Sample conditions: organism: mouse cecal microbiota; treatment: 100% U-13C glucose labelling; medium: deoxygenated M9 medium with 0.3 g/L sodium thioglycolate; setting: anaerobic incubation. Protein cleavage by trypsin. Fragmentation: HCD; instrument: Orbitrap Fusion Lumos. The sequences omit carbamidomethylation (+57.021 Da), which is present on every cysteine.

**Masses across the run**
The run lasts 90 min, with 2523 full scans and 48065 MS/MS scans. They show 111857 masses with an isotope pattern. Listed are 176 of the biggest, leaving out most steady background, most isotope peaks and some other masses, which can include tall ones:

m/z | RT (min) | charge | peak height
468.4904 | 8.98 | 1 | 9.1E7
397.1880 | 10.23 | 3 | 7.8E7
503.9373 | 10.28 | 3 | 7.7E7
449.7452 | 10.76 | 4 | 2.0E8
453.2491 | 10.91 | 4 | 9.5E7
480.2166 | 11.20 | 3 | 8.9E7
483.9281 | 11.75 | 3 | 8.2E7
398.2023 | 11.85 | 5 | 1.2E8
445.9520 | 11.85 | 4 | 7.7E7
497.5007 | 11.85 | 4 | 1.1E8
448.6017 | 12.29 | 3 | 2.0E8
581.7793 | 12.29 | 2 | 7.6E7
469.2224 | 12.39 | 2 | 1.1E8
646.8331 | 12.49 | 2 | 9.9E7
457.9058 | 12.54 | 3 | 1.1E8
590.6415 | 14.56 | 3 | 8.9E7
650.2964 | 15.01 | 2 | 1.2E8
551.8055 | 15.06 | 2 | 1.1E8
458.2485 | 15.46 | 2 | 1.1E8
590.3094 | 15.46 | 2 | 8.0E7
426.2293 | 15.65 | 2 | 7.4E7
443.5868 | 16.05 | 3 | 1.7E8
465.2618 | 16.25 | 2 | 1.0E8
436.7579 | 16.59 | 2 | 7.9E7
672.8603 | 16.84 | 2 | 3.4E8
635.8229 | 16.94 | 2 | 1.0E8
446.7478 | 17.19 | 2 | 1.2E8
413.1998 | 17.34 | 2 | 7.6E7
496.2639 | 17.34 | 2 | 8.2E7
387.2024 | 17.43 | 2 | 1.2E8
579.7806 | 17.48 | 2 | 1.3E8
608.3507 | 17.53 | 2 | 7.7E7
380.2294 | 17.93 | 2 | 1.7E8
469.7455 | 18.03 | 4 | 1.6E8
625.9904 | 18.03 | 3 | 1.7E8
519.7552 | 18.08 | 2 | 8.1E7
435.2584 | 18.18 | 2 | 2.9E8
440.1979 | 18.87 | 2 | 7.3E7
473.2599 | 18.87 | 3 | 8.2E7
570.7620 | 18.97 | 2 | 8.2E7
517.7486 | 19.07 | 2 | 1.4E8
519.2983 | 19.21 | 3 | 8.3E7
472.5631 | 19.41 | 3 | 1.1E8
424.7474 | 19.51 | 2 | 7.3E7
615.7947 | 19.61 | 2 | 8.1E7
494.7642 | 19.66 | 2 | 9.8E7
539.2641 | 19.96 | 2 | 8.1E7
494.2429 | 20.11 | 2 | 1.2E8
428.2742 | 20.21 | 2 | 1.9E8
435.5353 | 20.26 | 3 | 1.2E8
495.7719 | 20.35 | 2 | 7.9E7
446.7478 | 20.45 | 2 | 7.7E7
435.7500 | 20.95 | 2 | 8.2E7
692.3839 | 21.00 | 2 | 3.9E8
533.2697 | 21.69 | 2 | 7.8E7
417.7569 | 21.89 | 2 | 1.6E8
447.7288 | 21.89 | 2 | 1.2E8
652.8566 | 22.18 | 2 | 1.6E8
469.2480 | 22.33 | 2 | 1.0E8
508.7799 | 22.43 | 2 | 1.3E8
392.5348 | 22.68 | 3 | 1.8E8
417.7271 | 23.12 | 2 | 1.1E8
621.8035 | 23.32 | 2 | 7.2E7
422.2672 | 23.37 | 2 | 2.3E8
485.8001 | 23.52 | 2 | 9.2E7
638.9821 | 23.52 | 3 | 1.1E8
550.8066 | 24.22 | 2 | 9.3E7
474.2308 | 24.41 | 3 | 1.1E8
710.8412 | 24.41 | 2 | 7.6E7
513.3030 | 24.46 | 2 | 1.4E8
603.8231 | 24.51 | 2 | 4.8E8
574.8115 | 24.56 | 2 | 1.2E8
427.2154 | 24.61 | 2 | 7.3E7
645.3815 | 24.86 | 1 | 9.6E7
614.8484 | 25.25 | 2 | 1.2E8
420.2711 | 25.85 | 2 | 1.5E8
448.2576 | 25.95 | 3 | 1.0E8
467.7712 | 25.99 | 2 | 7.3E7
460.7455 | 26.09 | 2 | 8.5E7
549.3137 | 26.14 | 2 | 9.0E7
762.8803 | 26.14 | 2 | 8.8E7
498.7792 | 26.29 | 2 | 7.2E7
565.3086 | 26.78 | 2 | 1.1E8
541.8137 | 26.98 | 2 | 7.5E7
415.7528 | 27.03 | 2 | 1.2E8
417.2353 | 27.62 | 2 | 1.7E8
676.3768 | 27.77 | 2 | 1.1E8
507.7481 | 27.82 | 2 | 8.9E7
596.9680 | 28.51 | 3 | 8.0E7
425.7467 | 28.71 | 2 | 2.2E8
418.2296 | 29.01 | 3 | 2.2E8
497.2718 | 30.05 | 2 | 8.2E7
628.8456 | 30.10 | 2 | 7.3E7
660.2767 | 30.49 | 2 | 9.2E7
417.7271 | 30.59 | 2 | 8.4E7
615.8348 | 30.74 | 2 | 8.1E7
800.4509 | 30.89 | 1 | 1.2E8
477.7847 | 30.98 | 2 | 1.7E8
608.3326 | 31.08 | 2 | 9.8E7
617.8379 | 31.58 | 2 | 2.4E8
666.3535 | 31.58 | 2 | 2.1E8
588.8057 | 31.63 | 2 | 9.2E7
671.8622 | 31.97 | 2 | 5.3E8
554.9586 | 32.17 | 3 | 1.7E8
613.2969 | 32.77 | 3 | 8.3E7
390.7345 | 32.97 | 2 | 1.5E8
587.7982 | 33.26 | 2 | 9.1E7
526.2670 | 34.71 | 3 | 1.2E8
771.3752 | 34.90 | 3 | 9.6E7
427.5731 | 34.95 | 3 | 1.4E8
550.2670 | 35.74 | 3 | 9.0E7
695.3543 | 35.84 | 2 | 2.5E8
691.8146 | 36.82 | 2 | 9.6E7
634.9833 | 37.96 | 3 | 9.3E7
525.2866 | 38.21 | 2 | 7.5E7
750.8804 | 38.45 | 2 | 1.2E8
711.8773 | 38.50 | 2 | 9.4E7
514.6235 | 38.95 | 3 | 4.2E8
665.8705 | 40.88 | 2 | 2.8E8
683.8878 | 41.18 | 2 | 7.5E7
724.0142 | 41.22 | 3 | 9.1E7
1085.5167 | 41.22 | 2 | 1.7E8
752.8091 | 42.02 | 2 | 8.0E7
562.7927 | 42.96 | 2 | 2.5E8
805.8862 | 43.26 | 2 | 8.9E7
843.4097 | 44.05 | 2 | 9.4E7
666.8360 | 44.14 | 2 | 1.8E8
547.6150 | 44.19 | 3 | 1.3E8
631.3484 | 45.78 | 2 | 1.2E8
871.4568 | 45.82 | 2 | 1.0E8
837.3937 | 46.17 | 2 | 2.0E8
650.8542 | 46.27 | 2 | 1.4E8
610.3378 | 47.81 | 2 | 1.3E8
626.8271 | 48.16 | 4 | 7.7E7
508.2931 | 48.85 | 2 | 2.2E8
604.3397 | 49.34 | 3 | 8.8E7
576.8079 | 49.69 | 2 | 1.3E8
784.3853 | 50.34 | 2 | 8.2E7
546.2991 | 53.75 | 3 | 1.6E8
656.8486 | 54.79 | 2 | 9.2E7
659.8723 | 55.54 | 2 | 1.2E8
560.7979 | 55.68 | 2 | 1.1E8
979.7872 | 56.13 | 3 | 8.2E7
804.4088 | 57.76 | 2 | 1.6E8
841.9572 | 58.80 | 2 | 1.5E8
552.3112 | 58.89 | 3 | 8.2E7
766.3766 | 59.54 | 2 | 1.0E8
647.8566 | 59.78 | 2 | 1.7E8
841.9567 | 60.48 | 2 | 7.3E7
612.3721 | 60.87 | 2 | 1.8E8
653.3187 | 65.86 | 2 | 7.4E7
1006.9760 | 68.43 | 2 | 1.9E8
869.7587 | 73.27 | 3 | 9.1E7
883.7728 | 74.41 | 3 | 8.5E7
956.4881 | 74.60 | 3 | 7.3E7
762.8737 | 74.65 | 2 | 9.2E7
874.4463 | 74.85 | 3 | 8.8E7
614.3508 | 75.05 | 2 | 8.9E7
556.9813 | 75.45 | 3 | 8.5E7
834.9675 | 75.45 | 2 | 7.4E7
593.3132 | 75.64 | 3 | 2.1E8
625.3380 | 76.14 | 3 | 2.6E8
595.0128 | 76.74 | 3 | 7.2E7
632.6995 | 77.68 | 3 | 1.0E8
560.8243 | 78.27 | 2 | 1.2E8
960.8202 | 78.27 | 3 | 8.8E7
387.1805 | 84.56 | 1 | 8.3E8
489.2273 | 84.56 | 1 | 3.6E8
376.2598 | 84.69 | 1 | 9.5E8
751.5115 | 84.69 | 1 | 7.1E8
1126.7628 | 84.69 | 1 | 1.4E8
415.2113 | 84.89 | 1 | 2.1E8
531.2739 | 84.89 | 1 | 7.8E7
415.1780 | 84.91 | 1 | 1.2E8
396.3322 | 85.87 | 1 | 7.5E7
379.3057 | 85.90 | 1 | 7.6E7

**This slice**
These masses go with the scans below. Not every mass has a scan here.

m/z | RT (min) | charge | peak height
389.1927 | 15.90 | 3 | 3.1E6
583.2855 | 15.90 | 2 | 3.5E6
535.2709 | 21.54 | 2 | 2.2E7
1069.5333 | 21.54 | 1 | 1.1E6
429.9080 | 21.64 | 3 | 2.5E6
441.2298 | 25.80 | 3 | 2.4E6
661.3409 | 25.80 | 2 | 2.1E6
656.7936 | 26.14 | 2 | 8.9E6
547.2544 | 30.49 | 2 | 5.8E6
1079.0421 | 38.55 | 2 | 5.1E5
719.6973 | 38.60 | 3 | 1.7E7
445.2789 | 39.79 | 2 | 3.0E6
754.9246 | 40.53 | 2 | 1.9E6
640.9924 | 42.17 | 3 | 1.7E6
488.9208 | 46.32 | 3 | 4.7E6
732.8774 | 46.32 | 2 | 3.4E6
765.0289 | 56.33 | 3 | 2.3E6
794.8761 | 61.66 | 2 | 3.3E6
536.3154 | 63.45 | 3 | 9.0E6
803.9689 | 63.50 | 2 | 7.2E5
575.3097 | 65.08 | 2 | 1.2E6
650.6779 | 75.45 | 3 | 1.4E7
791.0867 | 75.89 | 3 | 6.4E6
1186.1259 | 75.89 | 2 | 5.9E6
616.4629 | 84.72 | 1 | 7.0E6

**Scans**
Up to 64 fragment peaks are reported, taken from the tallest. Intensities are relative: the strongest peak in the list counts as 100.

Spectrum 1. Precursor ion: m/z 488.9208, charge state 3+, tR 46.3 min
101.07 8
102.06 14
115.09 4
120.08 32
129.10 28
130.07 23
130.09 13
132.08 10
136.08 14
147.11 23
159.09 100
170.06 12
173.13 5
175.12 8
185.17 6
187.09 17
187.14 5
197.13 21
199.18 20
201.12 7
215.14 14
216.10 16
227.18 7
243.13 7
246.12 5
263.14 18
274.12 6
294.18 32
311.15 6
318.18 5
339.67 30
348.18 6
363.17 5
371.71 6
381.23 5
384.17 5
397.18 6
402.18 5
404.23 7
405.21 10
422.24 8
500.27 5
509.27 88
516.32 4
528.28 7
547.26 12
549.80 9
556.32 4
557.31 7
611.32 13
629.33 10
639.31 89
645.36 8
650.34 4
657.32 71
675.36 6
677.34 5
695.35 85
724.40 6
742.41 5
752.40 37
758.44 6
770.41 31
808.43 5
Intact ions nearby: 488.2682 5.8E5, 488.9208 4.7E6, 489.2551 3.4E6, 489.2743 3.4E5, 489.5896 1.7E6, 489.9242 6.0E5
Best match: EIREEIWSQFK, high
Interpreted peaks: 101.07 -> immonium Q | 102.06 -> a(1) | 120.08 -> immonium F | 129.10 -> y(1)-H2O | 130.09 -> y(1)-NH3 | 147.11 -> y(1) | 159.09 -> immonium W | 215.14 -> a(2) | 216.10 -> int. SQ | 243.13 -> b(2) | 246.12 -> int. WS-CO | 274.12 -> int. WS | 294.18 -> y(2) | 339.67 -> y(5)-NH3 2+ | 348.18 -> y(5) 2+ | 363.17 -> int. SQF | 381.23 -> b(3)-H2O | 384.17 -> int. WSQ-H2O | 402.18 -> int. WSQ | 404.23 -> y(3)-H2O | 405.21 -> y(3)-NH3 | 422.24 -> y(3) | 509.27 -> y(4) | 528.28 -> b(4) | 629.33 -> a(5) | 639.31 -> b(5)-H2O | 657.32 -> b(5) | 677.34 -> y(5)-H2O | 695.35 -> y(5) | 742.41 -> a(6) | 752.40 -> b(6)-H2O | 770.41 -> b(6) | 808.43 -> y(6)

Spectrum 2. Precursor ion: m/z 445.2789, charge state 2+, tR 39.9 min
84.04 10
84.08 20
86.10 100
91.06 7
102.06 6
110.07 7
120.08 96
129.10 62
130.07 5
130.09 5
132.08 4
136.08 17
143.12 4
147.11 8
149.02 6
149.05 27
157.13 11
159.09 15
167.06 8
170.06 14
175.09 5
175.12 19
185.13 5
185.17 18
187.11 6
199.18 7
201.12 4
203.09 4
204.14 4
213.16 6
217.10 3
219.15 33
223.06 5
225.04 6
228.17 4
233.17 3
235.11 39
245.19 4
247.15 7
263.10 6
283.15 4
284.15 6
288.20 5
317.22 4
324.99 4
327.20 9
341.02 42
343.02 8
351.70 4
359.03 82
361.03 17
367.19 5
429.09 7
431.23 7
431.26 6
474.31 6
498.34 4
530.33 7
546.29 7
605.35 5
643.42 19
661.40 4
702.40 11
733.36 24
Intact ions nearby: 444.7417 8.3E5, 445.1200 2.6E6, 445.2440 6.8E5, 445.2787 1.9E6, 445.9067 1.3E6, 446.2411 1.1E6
Best match: FVIVNIGK, fairly high
Interpreted peaks: 84.08 -> immonium K-NH3 | 86.10 -> immonium L/I | 120.08 -> immonium F | 129.10 -> y(1)-H2O | 130.09 -> y(1)-NH3 | 147.11 -> y(1) | 187.11 -> y(2)-NH3 | 204.14 -> y(2) | 219.15 -> a(2) | 247.15 -> b(2) | 317.22 -> y(3) | 327.20 -> int. IVN | 431.26 -> y(4) | 530.33 -> y(5) | 643.42 -> y(6)

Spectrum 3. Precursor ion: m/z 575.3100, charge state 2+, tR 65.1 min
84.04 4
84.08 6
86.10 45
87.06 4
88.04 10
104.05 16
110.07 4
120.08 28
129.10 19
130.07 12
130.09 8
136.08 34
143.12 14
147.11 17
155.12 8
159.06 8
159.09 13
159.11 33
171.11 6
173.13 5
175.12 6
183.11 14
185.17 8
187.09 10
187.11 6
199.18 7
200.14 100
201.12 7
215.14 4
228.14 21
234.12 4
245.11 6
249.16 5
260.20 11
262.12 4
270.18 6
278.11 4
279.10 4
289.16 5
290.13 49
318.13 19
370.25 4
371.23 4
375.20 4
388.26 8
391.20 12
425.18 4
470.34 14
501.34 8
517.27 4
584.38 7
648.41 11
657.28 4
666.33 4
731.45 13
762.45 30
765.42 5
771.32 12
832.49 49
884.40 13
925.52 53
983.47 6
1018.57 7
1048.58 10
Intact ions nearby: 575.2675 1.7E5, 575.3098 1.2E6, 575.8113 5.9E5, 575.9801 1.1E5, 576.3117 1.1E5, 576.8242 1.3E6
Best match: MWTFNPILK, high
Interpreted peaks: 84.08 -> immonium K-NH3 | 86.10 -> immonium L/I | 87.06 -> immonium N | 104.05 -> immonium M | 120.08 -> immonium F | 129.10 -> y(1)-H2O | 130.09 -> y(1)-NH3 | 147.11 -> y(1) | 159.09 -> immonium W | 260.20 -> y(2) | 290.13 -> a(2) | 318.13 -> b(2) | 470.34 -> y(4) | 584.38 -> y(5) | 731.45 -> y(6) | 832.49 -> y(7) | 1018.57 -> y(8)

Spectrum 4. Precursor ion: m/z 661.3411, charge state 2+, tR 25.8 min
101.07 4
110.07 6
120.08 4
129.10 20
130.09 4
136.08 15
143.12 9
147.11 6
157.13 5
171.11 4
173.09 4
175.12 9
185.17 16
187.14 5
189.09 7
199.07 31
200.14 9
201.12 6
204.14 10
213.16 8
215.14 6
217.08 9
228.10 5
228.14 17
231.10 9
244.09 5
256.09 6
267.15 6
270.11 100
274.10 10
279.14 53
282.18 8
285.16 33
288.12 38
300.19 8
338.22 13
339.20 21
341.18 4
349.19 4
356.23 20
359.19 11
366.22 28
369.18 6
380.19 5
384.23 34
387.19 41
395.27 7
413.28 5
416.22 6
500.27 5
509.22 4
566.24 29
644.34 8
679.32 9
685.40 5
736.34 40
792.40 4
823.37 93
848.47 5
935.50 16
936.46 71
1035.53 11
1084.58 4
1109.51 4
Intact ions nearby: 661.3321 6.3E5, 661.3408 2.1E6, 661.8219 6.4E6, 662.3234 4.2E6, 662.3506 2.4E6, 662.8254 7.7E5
Best match: DGTLSYLRPDGK, fairly high; DTGLSYLRPDGK, very low
Two adjacent residues could be the other way round.
Interpreted peaks (first sequence): 129.10 -> y(1)-H2O | 130.09 -> y(1)-NH3 | 136.08 -> immonium Y | 147.11 -> y(1) | 204.14 -> y(2) | 256.09 -> b(3)-H2O | 274.10 -> b(3) | 359.19 -> a(4) | 369.18 -> b(4)-H2O | 387.19 -> b(4) | 416.22 -> y(4) | 685.40 -> y(6) | 848.47 -> y(7) | 935.50 -> y(8)
Probable second peptide in the scan: DTAVISGIGCSSR [z=2] - 175.12 -> y(1) | 217.08 -> b(2) | 288.12 -> b(3) | 349.19 -> y(3) | 500.27 -> b(5) | 509.22 -> y(4) | 566.24 -> y(5) | 679.32 -> y(6) | 736.34 -> y(7) | 823.37 -> y(8) | 936.46 -> y(9) | 1035.53 -> y(10)

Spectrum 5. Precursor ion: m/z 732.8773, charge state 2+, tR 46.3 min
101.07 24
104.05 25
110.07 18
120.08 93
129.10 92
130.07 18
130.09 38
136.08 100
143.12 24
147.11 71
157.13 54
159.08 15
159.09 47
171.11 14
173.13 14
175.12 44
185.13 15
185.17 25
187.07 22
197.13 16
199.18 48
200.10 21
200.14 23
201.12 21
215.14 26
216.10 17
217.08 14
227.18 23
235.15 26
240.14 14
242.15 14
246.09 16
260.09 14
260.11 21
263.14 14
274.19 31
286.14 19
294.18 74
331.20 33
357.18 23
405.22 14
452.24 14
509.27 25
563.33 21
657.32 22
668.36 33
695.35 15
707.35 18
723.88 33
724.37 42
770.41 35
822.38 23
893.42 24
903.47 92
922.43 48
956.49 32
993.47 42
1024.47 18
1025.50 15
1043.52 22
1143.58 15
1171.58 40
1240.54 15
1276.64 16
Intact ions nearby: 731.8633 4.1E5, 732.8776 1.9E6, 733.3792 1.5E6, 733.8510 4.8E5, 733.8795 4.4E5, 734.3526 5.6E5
The same neutral mass as scan 1, in a different charge state and at about the same time. Shared peaks include that scan's b(5), b(6), y(1), y(2), y(4) and y(5).
Best match: EIREEIWSQFK, high
Interpreted peaks: 101.07 -> immonium Q | 120.08 -> immonium F | 129.10 -> y(1)-H2O | 130.09 -> y(1)-NH3 | 147.11 -> y(1) | 159.09 -> immonium W | 215.14 -> a(2) | 294.18 -> y(2) | 405.22 -> y(3)-NH3 | 509.27 -> y(4) | 657.32 -> b(5) | 668.36 -> y(10) 2+ | 695.35 -> y(5) | 723.88 -> prec-H2O 2+ | 724.37 -> prec-NH3 2+ | 770.41 -> b(6) | 956.49 -> b(7) | 1043.52 -> b(8) | 1143.58 -> a(9) | 1171.58 -> b(9)

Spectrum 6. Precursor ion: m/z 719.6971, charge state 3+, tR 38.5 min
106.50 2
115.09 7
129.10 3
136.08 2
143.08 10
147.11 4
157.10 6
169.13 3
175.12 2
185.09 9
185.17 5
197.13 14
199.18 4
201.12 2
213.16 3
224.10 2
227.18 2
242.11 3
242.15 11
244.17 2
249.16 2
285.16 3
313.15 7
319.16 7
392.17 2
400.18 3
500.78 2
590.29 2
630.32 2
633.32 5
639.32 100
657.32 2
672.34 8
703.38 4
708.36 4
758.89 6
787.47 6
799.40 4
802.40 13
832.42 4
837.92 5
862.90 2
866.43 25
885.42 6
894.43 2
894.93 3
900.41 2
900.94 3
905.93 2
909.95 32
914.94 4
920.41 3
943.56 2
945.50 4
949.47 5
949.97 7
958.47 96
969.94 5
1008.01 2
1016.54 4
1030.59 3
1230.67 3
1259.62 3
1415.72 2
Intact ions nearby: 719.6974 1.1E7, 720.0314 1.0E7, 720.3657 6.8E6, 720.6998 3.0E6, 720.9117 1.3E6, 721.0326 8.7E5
Best match: AAVPSGASTGVNEALELRDGDK, high
Interpreted peaks: 115.09 -> a(2) | 129.10 -> y(1)-H2O | 143.08 -> b(2) | 147.11 -> y(1) | 157.10 -> int. GV | 169.13 -> int. VP-CO | 185.09 -> int. PS | 197.13 -> int. VP | 224.10 -> int. PSG-H2O | 242.11 -> int. PSG | 242.15 -> b(3) | 313.15 -> int. PSGA | 319.16 -> y(3) | 400.18 -> int. GVNE | 590.29 -> y(5) | 630.32 -> y(11) 2+ | 639.32 -> y(19) 3+ | 672.34 -> y(20) 3+ | 703.38 -> y(6) | 708.36 -> y(13) 2+ | 758.89 -> y(14) 2+ | 799.40 -> b(10) | 802.40 -> y(15) 2+ | 832.42 -> y(7) | 837.92 -> y(16) 2+ | 866.43 -> y(17) 2+ | 900.94 -> y(18)-H2O 2+ | 909.95 -> y(18) 2+ | 945.50 -> y(8) | 949.47 -> y(19)-H2O 2+ | 949.97 -> y(19)-NH3 2+ | 958.47 -> y(19) 2+ | 1008.01 -> y(20) 2+ | 1016.54 -> y(9) | 1259.62 -> y(11) | 1415.72 -> y(13)

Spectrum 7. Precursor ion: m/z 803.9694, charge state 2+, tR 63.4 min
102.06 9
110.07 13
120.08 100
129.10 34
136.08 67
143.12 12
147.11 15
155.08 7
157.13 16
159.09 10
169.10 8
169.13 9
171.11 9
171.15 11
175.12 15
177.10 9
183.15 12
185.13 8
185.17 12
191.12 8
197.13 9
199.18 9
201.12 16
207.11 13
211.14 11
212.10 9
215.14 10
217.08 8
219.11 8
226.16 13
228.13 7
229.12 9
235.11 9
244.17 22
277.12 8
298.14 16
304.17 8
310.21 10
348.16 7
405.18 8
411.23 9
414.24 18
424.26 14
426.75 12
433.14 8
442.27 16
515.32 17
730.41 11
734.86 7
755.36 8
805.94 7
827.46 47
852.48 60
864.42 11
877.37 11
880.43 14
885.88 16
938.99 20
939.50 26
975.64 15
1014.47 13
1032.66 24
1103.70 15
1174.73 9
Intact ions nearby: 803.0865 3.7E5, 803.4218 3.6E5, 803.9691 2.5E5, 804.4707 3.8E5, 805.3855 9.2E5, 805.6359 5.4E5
Best match: VGFEAAGPILIIAAHK, fairly high
Interpreted peaks: 102.06 -> immonium E | 110.07 -> immonium H | 120.08 -> immonium F | 129.10 -> a(2) | 147.11 -> y(1) | 304.17 -> b(3) | 348.16 -> int. FEA | 405.18 -> int. GFEA | 975.64 -> y(9) | 1032.66 -> y(10) | 1103.70 -> y(11) | 1174.73 -> y(12)

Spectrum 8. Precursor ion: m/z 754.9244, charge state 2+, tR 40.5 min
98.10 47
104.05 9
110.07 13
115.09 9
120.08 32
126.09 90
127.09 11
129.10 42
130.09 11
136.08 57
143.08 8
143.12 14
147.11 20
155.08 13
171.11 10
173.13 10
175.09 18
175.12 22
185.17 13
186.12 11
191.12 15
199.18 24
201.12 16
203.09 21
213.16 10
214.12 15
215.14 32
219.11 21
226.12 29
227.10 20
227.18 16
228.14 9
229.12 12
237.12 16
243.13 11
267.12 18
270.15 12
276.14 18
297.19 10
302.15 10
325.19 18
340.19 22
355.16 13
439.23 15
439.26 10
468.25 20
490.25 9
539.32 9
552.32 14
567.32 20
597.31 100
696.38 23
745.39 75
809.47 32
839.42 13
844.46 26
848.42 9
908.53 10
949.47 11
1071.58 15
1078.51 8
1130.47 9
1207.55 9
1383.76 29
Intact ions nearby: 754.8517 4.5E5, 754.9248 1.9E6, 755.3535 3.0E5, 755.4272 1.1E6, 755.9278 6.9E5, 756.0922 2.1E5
Best match: LLEGSTVLVPPNGGR, fairly high
Interpreted peaks: 175.12 -> y(1) | 199.18 -> a(2) | 227.18 -> b(2) | 597.31 -> y(6) | 696.38 -> y(7) | 809.47 -> y(8) | 908.53 -> y(9)

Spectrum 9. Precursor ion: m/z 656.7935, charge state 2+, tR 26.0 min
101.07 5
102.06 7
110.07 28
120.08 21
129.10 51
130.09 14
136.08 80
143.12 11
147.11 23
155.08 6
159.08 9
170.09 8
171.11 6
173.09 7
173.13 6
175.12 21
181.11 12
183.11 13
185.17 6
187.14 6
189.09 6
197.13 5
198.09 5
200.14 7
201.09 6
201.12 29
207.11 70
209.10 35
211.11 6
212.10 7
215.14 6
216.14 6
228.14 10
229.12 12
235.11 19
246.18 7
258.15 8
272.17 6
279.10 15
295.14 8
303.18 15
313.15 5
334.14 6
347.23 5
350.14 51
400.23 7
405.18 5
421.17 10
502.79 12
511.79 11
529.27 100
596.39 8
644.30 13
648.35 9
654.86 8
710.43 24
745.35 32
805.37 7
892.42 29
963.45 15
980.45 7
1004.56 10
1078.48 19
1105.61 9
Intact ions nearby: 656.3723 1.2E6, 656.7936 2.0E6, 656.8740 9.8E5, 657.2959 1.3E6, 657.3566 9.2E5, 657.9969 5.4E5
Best match: AYDAFTDPEQR, high
Interpreted peaks: 101.07 -> immonium Q | 102.06 -> immonium E | 120.08 -> immonium F | 136.08 -> immonium Y | 175.12 -> y(1) | 207.11 -> a(2) | 235.11 -> b(2) | 279.10 -> int. YD | 303.18 -> y(2) | 334.14 -> int. DAF | 350.14 -> b(3) | 421.17 -> b(4) | 529.27 -> y(4) | 644.30 -> y(5) | 745.35 -> y(6) | 892.42 -> y(7) | 963.45 -> y(8) | 1078.48 -> y(9)

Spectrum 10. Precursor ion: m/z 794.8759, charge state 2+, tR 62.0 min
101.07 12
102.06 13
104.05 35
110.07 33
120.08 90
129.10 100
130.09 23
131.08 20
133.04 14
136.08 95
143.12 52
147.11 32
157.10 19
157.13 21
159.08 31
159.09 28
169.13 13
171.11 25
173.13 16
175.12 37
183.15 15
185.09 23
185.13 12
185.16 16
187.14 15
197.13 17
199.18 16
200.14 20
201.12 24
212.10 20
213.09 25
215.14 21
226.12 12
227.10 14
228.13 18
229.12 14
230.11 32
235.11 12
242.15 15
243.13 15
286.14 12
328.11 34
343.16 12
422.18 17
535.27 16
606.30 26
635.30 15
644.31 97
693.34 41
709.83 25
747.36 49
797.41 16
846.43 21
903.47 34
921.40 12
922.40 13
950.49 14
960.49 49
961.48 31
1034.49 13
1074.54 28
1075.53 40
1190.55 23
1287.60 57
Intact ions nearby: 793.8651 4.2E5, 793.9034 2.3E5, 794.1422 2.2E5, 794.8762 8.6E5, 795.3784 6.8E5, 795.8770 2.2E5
Best match: GIMPDDGPLSALSCR, high
Interpreted peaks: 104.05 -> immonium M | 133.04 -> immonium C(cam) | 143.12 -> a(2) | 171.11 -> b(2) | 175.12 -> y(1) | 328.11 -> int. PDD | 422.18 -> y(3) | 535.27 -> y(4) | 606.30 -> y(5) | 635.30 -> y(12)-H2O 2+ | 644.31 -> y(12) 2+ | 693.34 -> y(6) | 709.83 -> y(13) 2+ | 903.47 -> y(8) | 960.49 -> y(9) | 1075.53 -> y(10) | 1190.55 -> y(11) | 1287.60 -> y(12)

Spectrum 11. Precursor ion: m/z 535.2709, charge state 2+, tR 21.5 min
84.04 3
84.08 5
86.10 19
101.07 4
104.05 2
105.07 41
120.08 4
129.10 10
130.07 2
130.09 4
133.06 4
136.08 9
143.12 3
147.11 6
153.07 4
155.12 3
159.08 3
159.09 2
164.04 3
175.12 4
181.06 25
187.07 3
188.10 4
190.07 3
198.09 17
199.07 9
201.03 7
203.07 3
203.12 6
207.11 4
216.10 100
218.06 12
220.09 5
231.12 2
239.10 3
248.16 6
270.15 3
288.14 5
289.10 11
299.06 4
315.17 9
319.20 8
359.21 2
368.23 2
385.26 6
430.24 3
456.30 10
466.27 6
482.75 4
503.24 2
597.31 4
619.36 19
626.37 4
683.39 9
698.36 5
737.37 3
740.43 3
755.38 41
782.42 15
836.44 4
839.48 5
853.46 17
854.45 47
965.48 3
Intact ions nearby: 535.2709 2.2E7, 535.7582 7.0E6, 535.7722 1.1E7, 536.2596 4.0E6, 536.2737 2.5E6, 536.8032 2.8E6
Best match: SQVGTMFATK, high
Interpreted peaks: 84.04 -> immonium Q-NH3 | 84.08 -> immonium K-NH3 | 101.07 -> immonium Q | 104.05 -> immonium M | 120.08 -> immonium F | 129.10 -> y(1)-H2O | 130.09 -> y(1)-NH3 | 147.11 -> y(1) | 159.08 -> int. GT | 188.10 -> a(2) | 198.09 -> b(2)-H2O | 199.07 -> b(2)-NH3 | 216.10 -> b(2) | 248.16 -> y(2) | 315.17 -> b(3) | 319.20 -> y(3) | 466.27 -> y(4) | 482.75 -> y(9)-H2O 2+ | 597.31 -> y(5) | 698.36 -> y(6) | 737.37 -> y(7)-H2O | 755.38 -> y(7) | 836.44 -> y(8)-H2O | 854.45 -> y(8) | 965.48 -> y(9)-NH3

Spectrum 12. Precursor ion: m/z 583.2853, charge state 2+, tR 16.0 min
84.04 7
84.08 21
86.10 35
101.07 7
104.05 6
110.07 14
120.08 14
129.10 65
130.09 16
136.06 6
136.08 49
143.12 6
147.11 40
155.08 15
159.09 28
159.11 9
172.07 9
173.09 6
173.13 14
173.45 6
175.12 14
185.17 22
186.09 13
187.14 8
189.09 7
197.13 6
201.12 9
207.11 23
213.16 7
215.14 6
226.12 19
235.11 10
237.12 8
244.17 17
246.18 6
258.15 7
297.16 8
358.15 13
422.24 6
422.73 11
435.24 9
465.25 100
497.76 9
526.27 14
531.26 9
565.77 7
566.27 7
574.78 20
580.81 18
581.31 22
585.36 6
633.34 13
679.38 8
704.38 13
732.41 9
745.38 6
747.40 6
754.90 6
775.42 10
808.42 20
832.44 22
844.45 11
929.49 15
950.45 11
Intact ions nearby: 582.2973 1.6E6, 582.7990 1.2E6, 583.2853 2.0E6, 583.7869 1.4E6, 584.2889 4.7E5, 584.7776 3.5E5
Best match: NGWEEKFQK, high
Interpreted peaks: 84.04 -> immonium E-H2O | 84.08 -> immonium K-NH3 | 101.07 -> immonium Q | 120.08 -> immonium F | 129.10 -> y(1)-H2O | 130.09 -> y(1)-NH3 | 147.11 -> y(1) | 159.09 -> immonium W | 172.07 -> b(2) | 258.15 -> y(2)-NH3 | 358.15 -> b(3) | 422.24 -> y(3) | 497.76 -> y(7) 2+ | 526.27 -> y(8) 2+ | 574.78 -> prec-NH3 2+ | 679.38 -> y(5) | 808.42 -> y(6)

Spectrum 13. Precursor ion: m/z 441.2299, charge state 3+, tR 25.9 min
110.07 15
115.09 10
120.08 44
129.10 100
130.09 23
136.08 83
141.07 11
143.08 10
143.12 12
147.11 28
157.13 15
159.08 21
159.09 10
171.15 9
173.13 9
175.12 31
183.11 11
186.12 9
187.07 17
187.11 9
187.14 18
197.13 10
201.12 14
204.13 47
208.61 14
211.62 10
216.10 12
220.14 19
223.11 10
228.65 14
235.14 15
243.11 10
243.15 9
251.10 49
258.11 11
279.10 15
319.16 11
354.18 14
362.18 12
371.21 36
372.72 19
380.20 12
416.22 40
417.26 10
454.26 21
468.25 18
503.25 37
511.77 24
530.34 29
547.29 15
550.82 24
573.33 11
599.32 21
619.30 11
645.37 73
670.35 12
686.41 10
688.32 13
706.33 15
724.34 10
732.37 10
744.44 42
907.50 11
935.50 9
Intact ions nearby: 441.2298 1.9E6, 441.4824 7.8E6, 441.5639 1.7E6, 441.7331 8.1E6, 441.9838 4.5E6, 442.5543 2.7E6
Same neutral mass as scan 4, in a different charge state and at about the same time. Shared peaks include that scan's y(1), y(2), y(4) and y(8).
Best match: DGTLSYLRPDGK, fairly high
Interpreted peaks: 129.10 -> y(1)-H2O | 130.09 -> y(1)-NH3 | 136.08 -> immonium Y | 147.11 -> y(1) | 186.12 -> y(2)-H2O | 187.11 -> y(2)-NH3 | 204.13 -> y(2) | 208.61 -> y(4) 2+ | 319.16 -> y(3) | 416.22 -> y(4) | 468.25 -> y(8) 2+ | 935.50 -> y(8)

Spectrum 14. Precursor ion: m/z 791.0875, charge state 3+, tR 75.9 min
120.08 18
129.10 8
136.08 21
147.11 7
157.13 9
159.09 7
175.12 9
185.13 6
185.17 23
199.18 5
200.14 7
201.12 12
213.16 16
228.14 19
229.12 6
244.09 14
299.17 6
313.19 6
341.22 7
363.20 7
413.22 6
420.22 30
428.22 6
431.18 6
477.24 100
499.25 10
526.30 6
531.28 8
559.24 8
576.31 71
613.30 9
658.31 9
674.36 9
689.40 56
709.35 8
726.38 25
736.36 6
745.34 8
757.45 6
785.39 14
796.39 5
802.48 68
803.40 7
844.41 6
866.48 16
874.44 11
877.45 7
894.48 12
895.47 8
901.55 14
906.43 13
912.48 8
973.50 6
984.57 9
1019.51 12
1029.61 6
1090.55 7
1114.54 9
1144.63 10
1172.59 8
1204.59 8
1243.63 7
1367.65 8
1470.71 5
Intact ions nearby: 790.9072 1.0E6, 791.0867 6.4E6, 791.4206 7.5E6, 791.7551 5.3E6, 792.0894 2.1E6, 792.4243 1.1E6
Best match: ALQDANLSVSDIDQVLLVGGSTR, high
Interpreted peaks: 157.13 -> a(2) | 175.12 -> y(1) | 185.13 -> b(2) | 185.17 -> int. VL-CO | 200.14 -> int. NL-CO | 201.12 -> int. LS | 213.16 -> int. VL | 228.14 -> int. NL | 229.12 -> int. DI | 244.09 -> int. QD | 299.17 -> int. ANL | 313.19 -> b(3) | 341.22 -> int. QVL | 363.20 -> y(3) | 420.22 -> y(4) | 428.22 -> b(4) | 431.18 -> int. SDID | 477.24 -> y(5) | 499.25 -> b(5) | 576.31 -> y(6) | 613.30 -> b(6) | 689.40 -> y(7) | 709.35 -> b(7)-NH3 | 726.38 -> b(7) | 796.39 -> b(8)-NH3 | 802.48 -> y(8) | 894.48 -> b(9)-H2O | 901.55 -> y(9) | 912.48 -> b(9) | 1029.61 -> y(10) | 1114.54 -> b(11) | 1144.63 -> y(11) | 1470.71 -> b(14)

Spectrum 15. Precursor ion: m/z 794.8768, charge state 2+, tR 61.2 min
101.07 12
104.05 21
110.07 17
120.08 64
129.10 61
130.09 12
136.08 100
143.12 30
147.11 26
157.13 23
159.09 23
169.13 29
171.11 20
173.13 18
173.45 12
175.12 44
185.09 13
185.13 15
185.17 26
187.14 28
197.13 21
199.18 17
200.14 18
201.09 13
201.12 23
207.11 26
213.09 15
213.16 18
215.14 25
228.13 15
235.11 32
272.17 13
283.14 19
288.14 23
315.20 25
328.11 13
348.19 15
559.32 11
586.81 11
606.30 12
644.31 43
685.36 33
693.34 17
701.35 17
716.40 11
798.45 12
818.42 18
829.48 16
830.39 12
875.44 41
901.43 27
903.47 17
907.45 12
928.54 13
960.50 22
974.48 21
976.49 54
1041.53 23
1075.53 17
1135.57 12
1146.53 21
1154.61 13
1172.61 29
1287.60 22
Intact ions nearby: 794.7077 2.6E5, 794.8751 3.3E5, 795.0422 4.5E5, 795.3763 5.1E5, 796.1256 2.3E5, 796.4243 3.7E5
Same precursor as scan 10. The peaks in common include scan 10's y(1), y(5), y(6), y(8), y(9), y(10), y(12) and y(12) 2+.
Best match: GIMPDDGPLSALSCR, high
Interpreted peaks: 104.05 -> immonium M | 143.12 -> a(2) | 171.11 -> b(2) | 175.12 -> y(1) | 606.30 -> y(5) | 644.31 -> y(12) 2+ | 693.34 -> y(6) | 903.47 -> y(8) | 960.50 -> y(9) | 1075.53 -> y(10) | 1287.60 -> y(12)
Probable second peptide in the scan: AKEWICTICGYVAEGEEAPAK [z=3] - 147.11 -> y(1) | 200.14 -> b(2) | 315.20 -> y(3) | 701.35 -> y(7) | 830.39 -> y(8) | 901.43 -> y(9)

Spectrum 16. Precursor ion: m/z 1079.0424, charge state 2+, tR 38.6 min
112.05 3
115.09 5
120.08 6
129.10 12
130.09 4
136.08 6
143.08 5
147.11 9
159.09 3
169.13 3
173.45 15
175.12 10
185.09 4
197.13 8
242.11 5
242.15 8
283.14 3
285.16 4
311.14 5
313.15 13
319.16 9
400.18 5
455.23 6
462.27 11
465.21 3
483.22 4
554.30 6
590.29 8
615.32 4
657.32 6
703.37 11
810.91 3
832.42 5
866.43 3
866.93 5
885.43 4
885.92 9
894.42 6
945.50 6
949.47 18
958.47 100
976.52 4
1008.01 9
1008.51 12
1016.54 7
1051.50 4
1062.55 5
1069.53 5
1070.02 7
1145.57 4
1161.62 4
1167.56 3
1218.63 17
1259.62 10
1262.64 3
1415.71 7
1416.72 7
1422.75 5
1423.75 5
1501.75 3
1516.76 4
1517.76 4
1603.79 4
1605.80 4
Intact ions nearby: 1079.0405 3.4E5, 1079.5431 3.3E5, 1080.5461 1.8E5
Same neutral mass as scan 6, in a different charge state and at about the same time. The peaks in common include scan 6's y(7), y(8), y(9), y(11), y(13), y(17) 2+, y(19) 2+ and y(20) 2+.
Best match: AAVPSGASTGVNEALELRDGDK, high
Interpreted peaks: 115.09 -> a(2) | 129.10 -> y(1)-H2O | 130.09 -> y(1)-NH3 | 143.08 -> b(2) | 147.11 -> y(1) | 169.13 -> int. VP-CO | 185.09 -> int. PS | 197.13 -> int. VP | 242.11 -> int. PSG | 242.15 -> b(3) | 313.15 -> int. PSGA | 319.16 -> y(3) | 400.18 -> int. GVNE | 554.30 -> b(7) | 590.29 -> y(5) | 703.37 -> y(6) | 832.42 -> y(7) | 866.43 -> y(17) 2+ | 866.93 -> y(17) 2+ isotope | 945.50 -> y(8) | 949.47 -> y(19)-H2O 2+ | 958.47 -> y(19) 2+ | 1008.01 -> y(20) 2+ | 1008.51 -> y(20) 2+ isotope | 1016.54 -> y(9) | 1145.57 -> y(10) | 1259.62 -> y(11) | 1415.71 -> y(13) | 1416.72 -> y(13) isotope | 1516.76 -> y(14) | 1517.76 -> y(14) isotope | 1603.79 -> y(15)

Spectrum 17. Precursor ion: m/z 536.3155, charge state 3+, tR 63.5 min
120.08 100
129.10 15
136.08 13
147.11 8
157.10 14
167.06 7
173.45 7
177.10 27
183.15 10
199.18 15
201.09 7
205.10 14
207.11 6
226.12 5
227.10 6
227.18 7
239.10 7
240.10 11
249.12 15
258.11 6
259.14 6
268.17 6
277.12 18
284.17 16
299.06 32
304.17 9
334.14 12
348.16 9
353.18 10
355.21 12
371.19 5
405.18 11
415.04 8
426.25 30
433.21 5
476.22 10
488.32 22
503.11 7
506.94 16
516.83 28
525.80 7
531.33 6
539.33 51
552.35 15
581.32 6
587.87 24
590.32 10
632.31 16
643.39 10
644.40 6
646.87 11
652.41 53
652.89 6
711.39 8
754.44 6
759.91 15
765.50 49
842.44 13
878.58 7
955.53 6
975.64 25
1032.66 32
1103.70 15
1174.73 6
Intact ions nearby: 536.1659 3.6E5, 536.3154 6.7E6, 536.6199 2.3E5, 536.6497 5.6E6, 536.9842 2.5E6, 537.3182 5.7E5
The same neutral mass as scan 7, in a different charge state and at about the same time. The peaks in common include scan 7's b(3), y(1), y(9), y(10), y(11) and y(12).
Best match: VGFEAAGPILIIAAHK, high
Interpreted peaks: 120.08 -> immonium F | 129.10 -> a(2) | 147.11 -> y(1) | 157.10 -> b(2) | 177.10 -> int. GF-CO | 199.18 -> int. IL-CO | 201.09 -> int. EA | 205.10 -> int. GF | 226.12 -> int. AGP | 227.18 -> int. IL | 249.12 -> int. FE-CO | 268.17 -> int. GPI | 277.12 -> int. FE | 284.17 -> y(2) | 304.17 -> b(3) | 334.14 -> int. GFE | 348.16 -> int. FEA | 355.21 -> y(3) | 405.18 -> int. GFEA | 426.25 -> y(4) | 433.21 -> b(4) | 488.32 -> y(9) 2+ | 516.83 -> y(10) 2+ | 539.33 -> y(5) | 552.35 -> y(11) 2+ | 587.87 -> y(12) 2+ | 632.31 -> b(7) | 643.39 -> y(13)-H2O 2+ | 652.41 -> y(6) | 754.44 -> y(15) 2+ | 765.50 -> y(7) | 842.44 -> b(9) | 878.58 -> y(8) | 955.53 -> b(10) | 975.64 -> y(9) | 1032.66 -> y(10) | 1103.70 -> y(11) | 1174.73 -> y(12)

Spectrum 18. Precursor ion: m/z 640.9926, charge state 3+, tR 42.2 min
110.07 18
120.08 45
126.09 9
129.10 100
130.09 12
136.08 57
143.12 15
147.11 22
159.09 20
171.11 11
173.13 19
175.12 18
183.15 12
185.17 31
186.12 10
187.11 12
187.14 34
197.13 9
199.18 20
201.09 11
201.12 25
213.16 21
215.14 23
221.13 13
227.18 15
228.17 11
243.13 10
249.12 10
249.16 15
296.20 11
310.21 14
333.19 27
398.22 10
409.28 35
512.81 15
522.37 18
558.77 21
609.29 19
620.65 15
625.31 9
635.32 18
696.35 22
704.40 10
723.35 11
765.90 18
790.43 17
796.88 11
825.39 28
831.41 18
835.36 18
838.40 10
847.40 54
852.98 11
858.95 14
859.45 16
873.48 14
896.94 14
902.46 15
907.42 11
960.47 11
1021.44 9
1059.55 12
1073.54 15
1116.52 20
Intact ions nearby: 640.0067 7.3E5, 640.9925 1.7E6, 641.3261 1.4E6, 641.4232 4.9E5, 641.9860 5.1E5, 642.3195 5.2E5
Best match: KVTFLDTPGHEAFTAMR, high
Interpreted peaks: 110.07 -> immonium H | 120.08 -> immonium F | 175.12 -> y(1) | 228.17 -> b(2) | 558.77 -> y(10) 2+ | 609.29 -> y(11) 2+ | 625.31 -> y(5) | 635.32 -> prec-NH3 3+ | 696.35 -> y(6) | 704.40 -> b(6) | 723.35 -> y(13) 2+ | 796.88 -> y(14) 2+ | 825.39 -> y(7) | 838.40 -> y(15)-H2O 2+ | 847.40 -> y(15) 2+ | 896.94 -> y(16) 2+ | 1116.52 -> y(10)

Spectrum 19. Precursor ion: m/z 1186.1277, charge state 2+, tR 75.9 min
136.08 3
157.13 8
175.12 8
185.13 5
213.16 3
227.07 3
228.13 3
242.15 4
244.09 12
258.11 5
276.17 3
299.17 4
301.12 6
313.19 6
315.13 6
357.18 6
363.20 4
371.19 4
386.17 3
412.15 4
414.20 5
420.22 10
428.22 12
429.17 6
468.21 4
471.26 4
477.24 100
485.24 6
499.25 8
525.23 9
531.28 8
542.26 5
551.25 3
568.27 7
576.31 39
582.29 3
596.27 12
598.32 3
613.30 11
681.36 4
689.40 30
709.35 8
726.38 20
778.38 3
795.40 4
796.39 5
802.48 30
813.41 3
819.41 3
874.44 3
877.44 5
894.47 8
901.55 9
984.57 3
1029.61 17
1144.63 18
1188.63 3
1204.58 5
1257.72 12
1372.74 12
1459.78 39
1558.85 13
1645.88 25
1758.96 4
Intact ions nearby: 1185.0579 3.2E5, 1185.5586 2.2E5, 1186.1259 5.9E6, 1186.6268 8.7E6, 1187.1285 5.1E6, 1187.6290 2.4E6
Same neutral mass as scan 14, in a different charge state and at about the same time. Shared peaks include that scan's y(4), y(5), y(6), y(7), y(8), y(9), y(10) and y(11).
Best match: ALQDANLSVSDIDQVLLVGGSTR, high
Interpreted peaks: 157.13 -> a(2) | 175.12 -> y(1) | 185.13 -> b(2) | 213.16 -> int. VL | 228.13 -> int. NL | 242.15 -> int. LQ | 244.09 -> int. QD | 276.17 -> y(2) | 299.17 -> int. ANL | 301.12 -> int. DAN | 313.19 -> b(3) | 315.13 -> int. QDA | 357.18 -> int. LQD | 363.20 -> y(3) | 414.20 -> int. DANL | 420.22 -> y(4) | 428.22 -> b(4) | 429.17 -> int. QDAN | 471.26 -> a(5) | 477.24 -> y(5) | 499.25 -> b(5) | 576.31 -> y(6) | 596.27 -> b(6)-NH3 | 613.30 -> b(6) | 689.40 -> y(7) | 709.35 -> b(7)-NH3 | 726.38 -> b(7) | 795.40 -> b(8)-H2O | 796.39 -> b(8)-NH3 | 802.48 -> y(8) | 813.41 -> b(8) | 894.47 -> b(9)-H2O | 901.55 -> y(9) | 1029.61 -> y(10) | 1144.63 -> y(11) | 1257.72 -> y(12) | 1372.74 -> y(13) | 1459.78 -> y(14) | 1558.85 -> y(15) | 1645.88 -> y(16) | 1758.96 -> y(17)

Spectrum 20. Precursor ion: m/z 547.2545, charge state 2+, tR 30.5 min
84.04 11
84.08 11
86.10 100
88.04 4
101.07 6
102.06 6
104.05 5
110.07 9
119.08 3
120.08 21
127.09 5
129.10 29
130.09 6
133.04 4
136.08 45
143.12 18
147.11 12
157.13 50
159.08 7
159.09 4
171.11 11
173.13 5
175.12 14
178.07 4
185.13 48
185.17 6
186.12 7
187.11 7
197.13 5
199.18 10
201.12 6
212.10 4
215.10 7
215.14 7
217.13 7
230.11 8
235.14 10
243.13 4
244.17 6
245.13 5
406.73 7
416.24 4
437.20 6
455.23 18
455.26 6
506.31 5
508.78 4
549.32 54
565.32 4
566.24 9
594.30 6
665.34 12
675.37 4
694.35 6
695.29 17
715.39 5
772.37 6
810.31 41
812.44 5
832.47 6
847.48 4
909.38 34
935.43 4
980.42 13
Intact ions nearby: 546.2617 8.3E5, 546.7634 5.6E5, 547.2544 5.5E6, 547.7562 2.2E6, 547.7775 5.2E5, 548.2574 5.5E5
Best match: LAVDEEMMR, high
Interpreted peaks: 84.04 -> immonium E-H2O | 86.10 -> immonium L/I | 88.04 -> immonium D | 102.06 -> immonium E | 104.05 -> immonium M | 143.12 -> int. AV-CO | 157.13 -> a(2) | 171.11 -> int. AV | 175.12 -> y(1) | 185.13 -> b(2) | 187.11 -> int. VD-CO | 215.10 -> int. VD | 437.20 -> y(3) | 566.24 -> y(4) | 695.29 -> y(5) | 810.31 -> y(6) | 909.38 -> y(7) | 980.42 -> y(8)

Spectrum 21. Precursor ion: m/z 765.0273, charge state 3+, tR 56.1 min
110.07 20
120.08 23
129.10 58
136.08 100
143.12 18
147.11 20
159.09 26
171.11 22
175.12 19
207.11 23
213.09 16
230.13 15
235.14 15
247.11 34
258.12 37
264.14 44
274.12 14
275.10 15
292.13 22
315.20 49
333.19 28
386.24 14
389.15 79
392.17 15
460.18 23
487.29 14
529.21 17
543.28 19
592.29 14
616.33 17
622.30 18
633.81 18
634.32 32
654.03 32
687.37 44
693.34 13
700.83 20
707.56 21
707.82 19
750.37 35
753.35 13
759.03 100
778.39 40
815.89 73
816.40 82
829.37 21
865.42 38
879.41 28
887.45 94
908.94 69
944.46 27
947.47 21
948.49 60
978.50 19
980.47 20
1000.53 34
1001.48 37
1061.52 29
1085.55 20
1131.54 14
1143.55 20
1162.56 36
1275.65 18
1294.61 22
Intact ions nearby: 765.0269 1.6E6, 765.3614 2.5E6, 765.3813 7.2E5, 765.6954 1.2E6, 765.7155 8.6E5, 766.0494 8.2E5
Best match: QYNASVMVDEAHGIGVFGEGGR, high
Interpreted peaks: 110.07 -> immonium H | 120.08 -> immonium F | 136.08 -> immonium Y | 143.12 -> int. GI-CO | 171.11 -> int. GI | 175.12 -> y(1) | 264.14 -> a(2) | 274.12 -> b(2)-H2O | 275.10 -> b(2)-NH3 | 292.13 -> b(2) | 389.15 -> b(3)-NH3 | 460.18 -> b(4)-NH3 | 543.28 -> y(11) 2+ | 622.30 -> y(6) | 634.32 -> y(13)-H2O 2+ | 700.83 -> y(14) 2+ | 750.37 -> y(15) 2+ | 759.03 -> prec-H2O 3+ | 778.39 -> y(8) | 815.89 -> y(16) 2+ | 865.42 -> y(17) 2+ | 908.94 -> y(18) 2+ | 944.46 -> y(19) 2+ | 948.49 -> y(10) | 1001.48 -> y(20) 2+ | 1085.55 -> y(11)

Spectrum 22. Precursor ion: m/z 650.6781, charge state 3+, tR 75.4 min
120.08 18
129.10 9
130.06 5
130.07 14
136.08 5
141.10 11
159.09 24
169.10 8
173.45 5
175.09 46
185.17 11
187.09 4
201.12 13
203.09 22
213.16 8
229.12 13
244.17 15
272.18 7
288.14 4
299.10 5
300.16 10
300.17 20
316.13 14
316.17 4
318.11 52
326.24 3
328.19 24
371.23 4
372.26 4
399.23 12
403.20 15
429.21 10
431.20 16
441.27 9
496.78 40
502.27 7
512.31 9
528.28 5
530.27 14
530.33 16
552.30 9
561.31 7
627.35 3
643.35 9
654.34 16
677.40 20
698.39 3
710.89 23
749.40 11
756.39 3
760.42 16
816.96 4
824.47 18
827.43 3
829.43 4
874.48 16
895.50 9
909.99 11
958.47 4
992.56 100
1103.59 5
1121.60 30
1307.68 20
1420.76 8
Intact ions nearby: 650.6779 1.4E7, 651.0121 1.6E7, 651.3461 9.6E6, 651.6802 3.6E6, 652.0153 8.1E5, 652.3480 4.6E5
Best match: MADLVLWEPAFFGTKPK, high
Interpreted peaks: 120.08 -> immonium F | 129.10 -> y(1)-H2O | 141.10 -> int. PA-CO | 159.09 -> immonium W | 169.10 -> int. PA | 175.09 -> a(2) | 185.17 -> int. LV-CO | 201.12 -> int. DL-CO | 203.09 -> b(2) | 213.16 -> int. LV | 229.12 -> int. DL | 244.17 -> y(2) | 272.18 -> int. LW-CO | 288.14 -> int. WE-CO | 300.16 -> int. ADL | 300.17 -> int. LW | 316.13 -> int. WE | 316.17 -> int. PAF | 318.11 -> b(3) | 326.24 -> int. LVL | 328.19 -> int. DLV | 372.26 -> y(3) | 399.23 -> int. ADLV | 403.20 -> a(4) | 429.21 -> int. LWE | 431.20 -> b(4) | 441.27 -> int. DLVL | 496.78 -> y(9) 2+ | 502.27 -> a(5) | 528.28 -> int. VLWE | 530.27 -> b(5) | 530.33 -> y(5) | 552.30 -> y(10)-H2O 2+ | 561.31 -> y(10) 2+ | 643.35 -> b(6) | 654.34 -> y(11) 2+ | 677.40 -> y(6) | 710.89 -> y(12) 2+ | 760.42 -> y(13) 2+ | 816.96 -> y(14) 2+ | 824.47 -> y(7) | 829.43 -> b(7) | 874.48 -> y(15) 2+ | 895.50 -> y(8) | 909.99 -> y(16) 2+ | 958.47 -> b(8) | 992.56 -> y(9) | 1103.59 -> y(10)-H2O | 1121.60 -> y(10) | 1307.68 -> y(11) | 1420.76 -> y(12)

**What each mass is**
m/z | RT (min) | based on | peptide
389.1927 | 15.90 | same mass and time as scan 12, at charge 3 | NGWEEKFQK
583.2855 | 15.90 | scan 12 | NGWEEKFQK
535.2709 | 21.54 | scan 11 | SQVGTMFATK
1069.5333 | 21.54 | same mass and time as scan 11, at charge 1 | SQVGTMFATK
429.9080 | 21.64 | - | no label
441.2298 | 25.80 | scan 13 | DGTLSYLRPDGK
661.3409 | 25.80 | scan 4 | DGTLSYLRPDGK
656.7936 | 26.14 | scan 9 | AYDAFTDPEQR
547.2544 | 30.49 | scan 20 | LAVDEEMMR
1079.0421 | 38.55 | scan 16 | AAVPSGASTGVNEALELRDGDK
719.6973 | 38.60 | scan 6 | AAVPSGASTGVNEALELRDGDK
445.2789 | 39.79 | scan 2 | FVIVNIGK
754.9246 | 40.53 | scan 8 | LLEGSTVLVPPNGGR
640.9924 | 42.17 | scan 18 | KVTFLDTPGHEAFTAMR
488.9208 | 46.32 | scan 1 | EIREEIWSQFK
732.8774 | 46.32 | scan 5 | EIREEIWSQFK
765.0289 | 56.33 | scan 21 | QYNASVMVDEAHGIGVFGEGGR
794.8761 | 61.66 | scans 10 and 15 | GIMPDDGPLSALSCR
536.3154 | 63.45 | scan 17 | VGFEAAGPILIIAAHK
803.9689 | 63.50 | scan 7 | VGFEAAGPILIIAAHK
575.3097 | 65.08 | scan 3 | MWTFNPILK
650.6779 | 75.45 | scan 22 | MADLVLWEPAFFGTKPK
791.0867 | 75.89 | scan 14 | ALQDANLSVSDIDQVLLVGGSTR
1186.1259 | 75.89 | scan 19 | ALQDANLSVSDIDQVLLVGGSTR
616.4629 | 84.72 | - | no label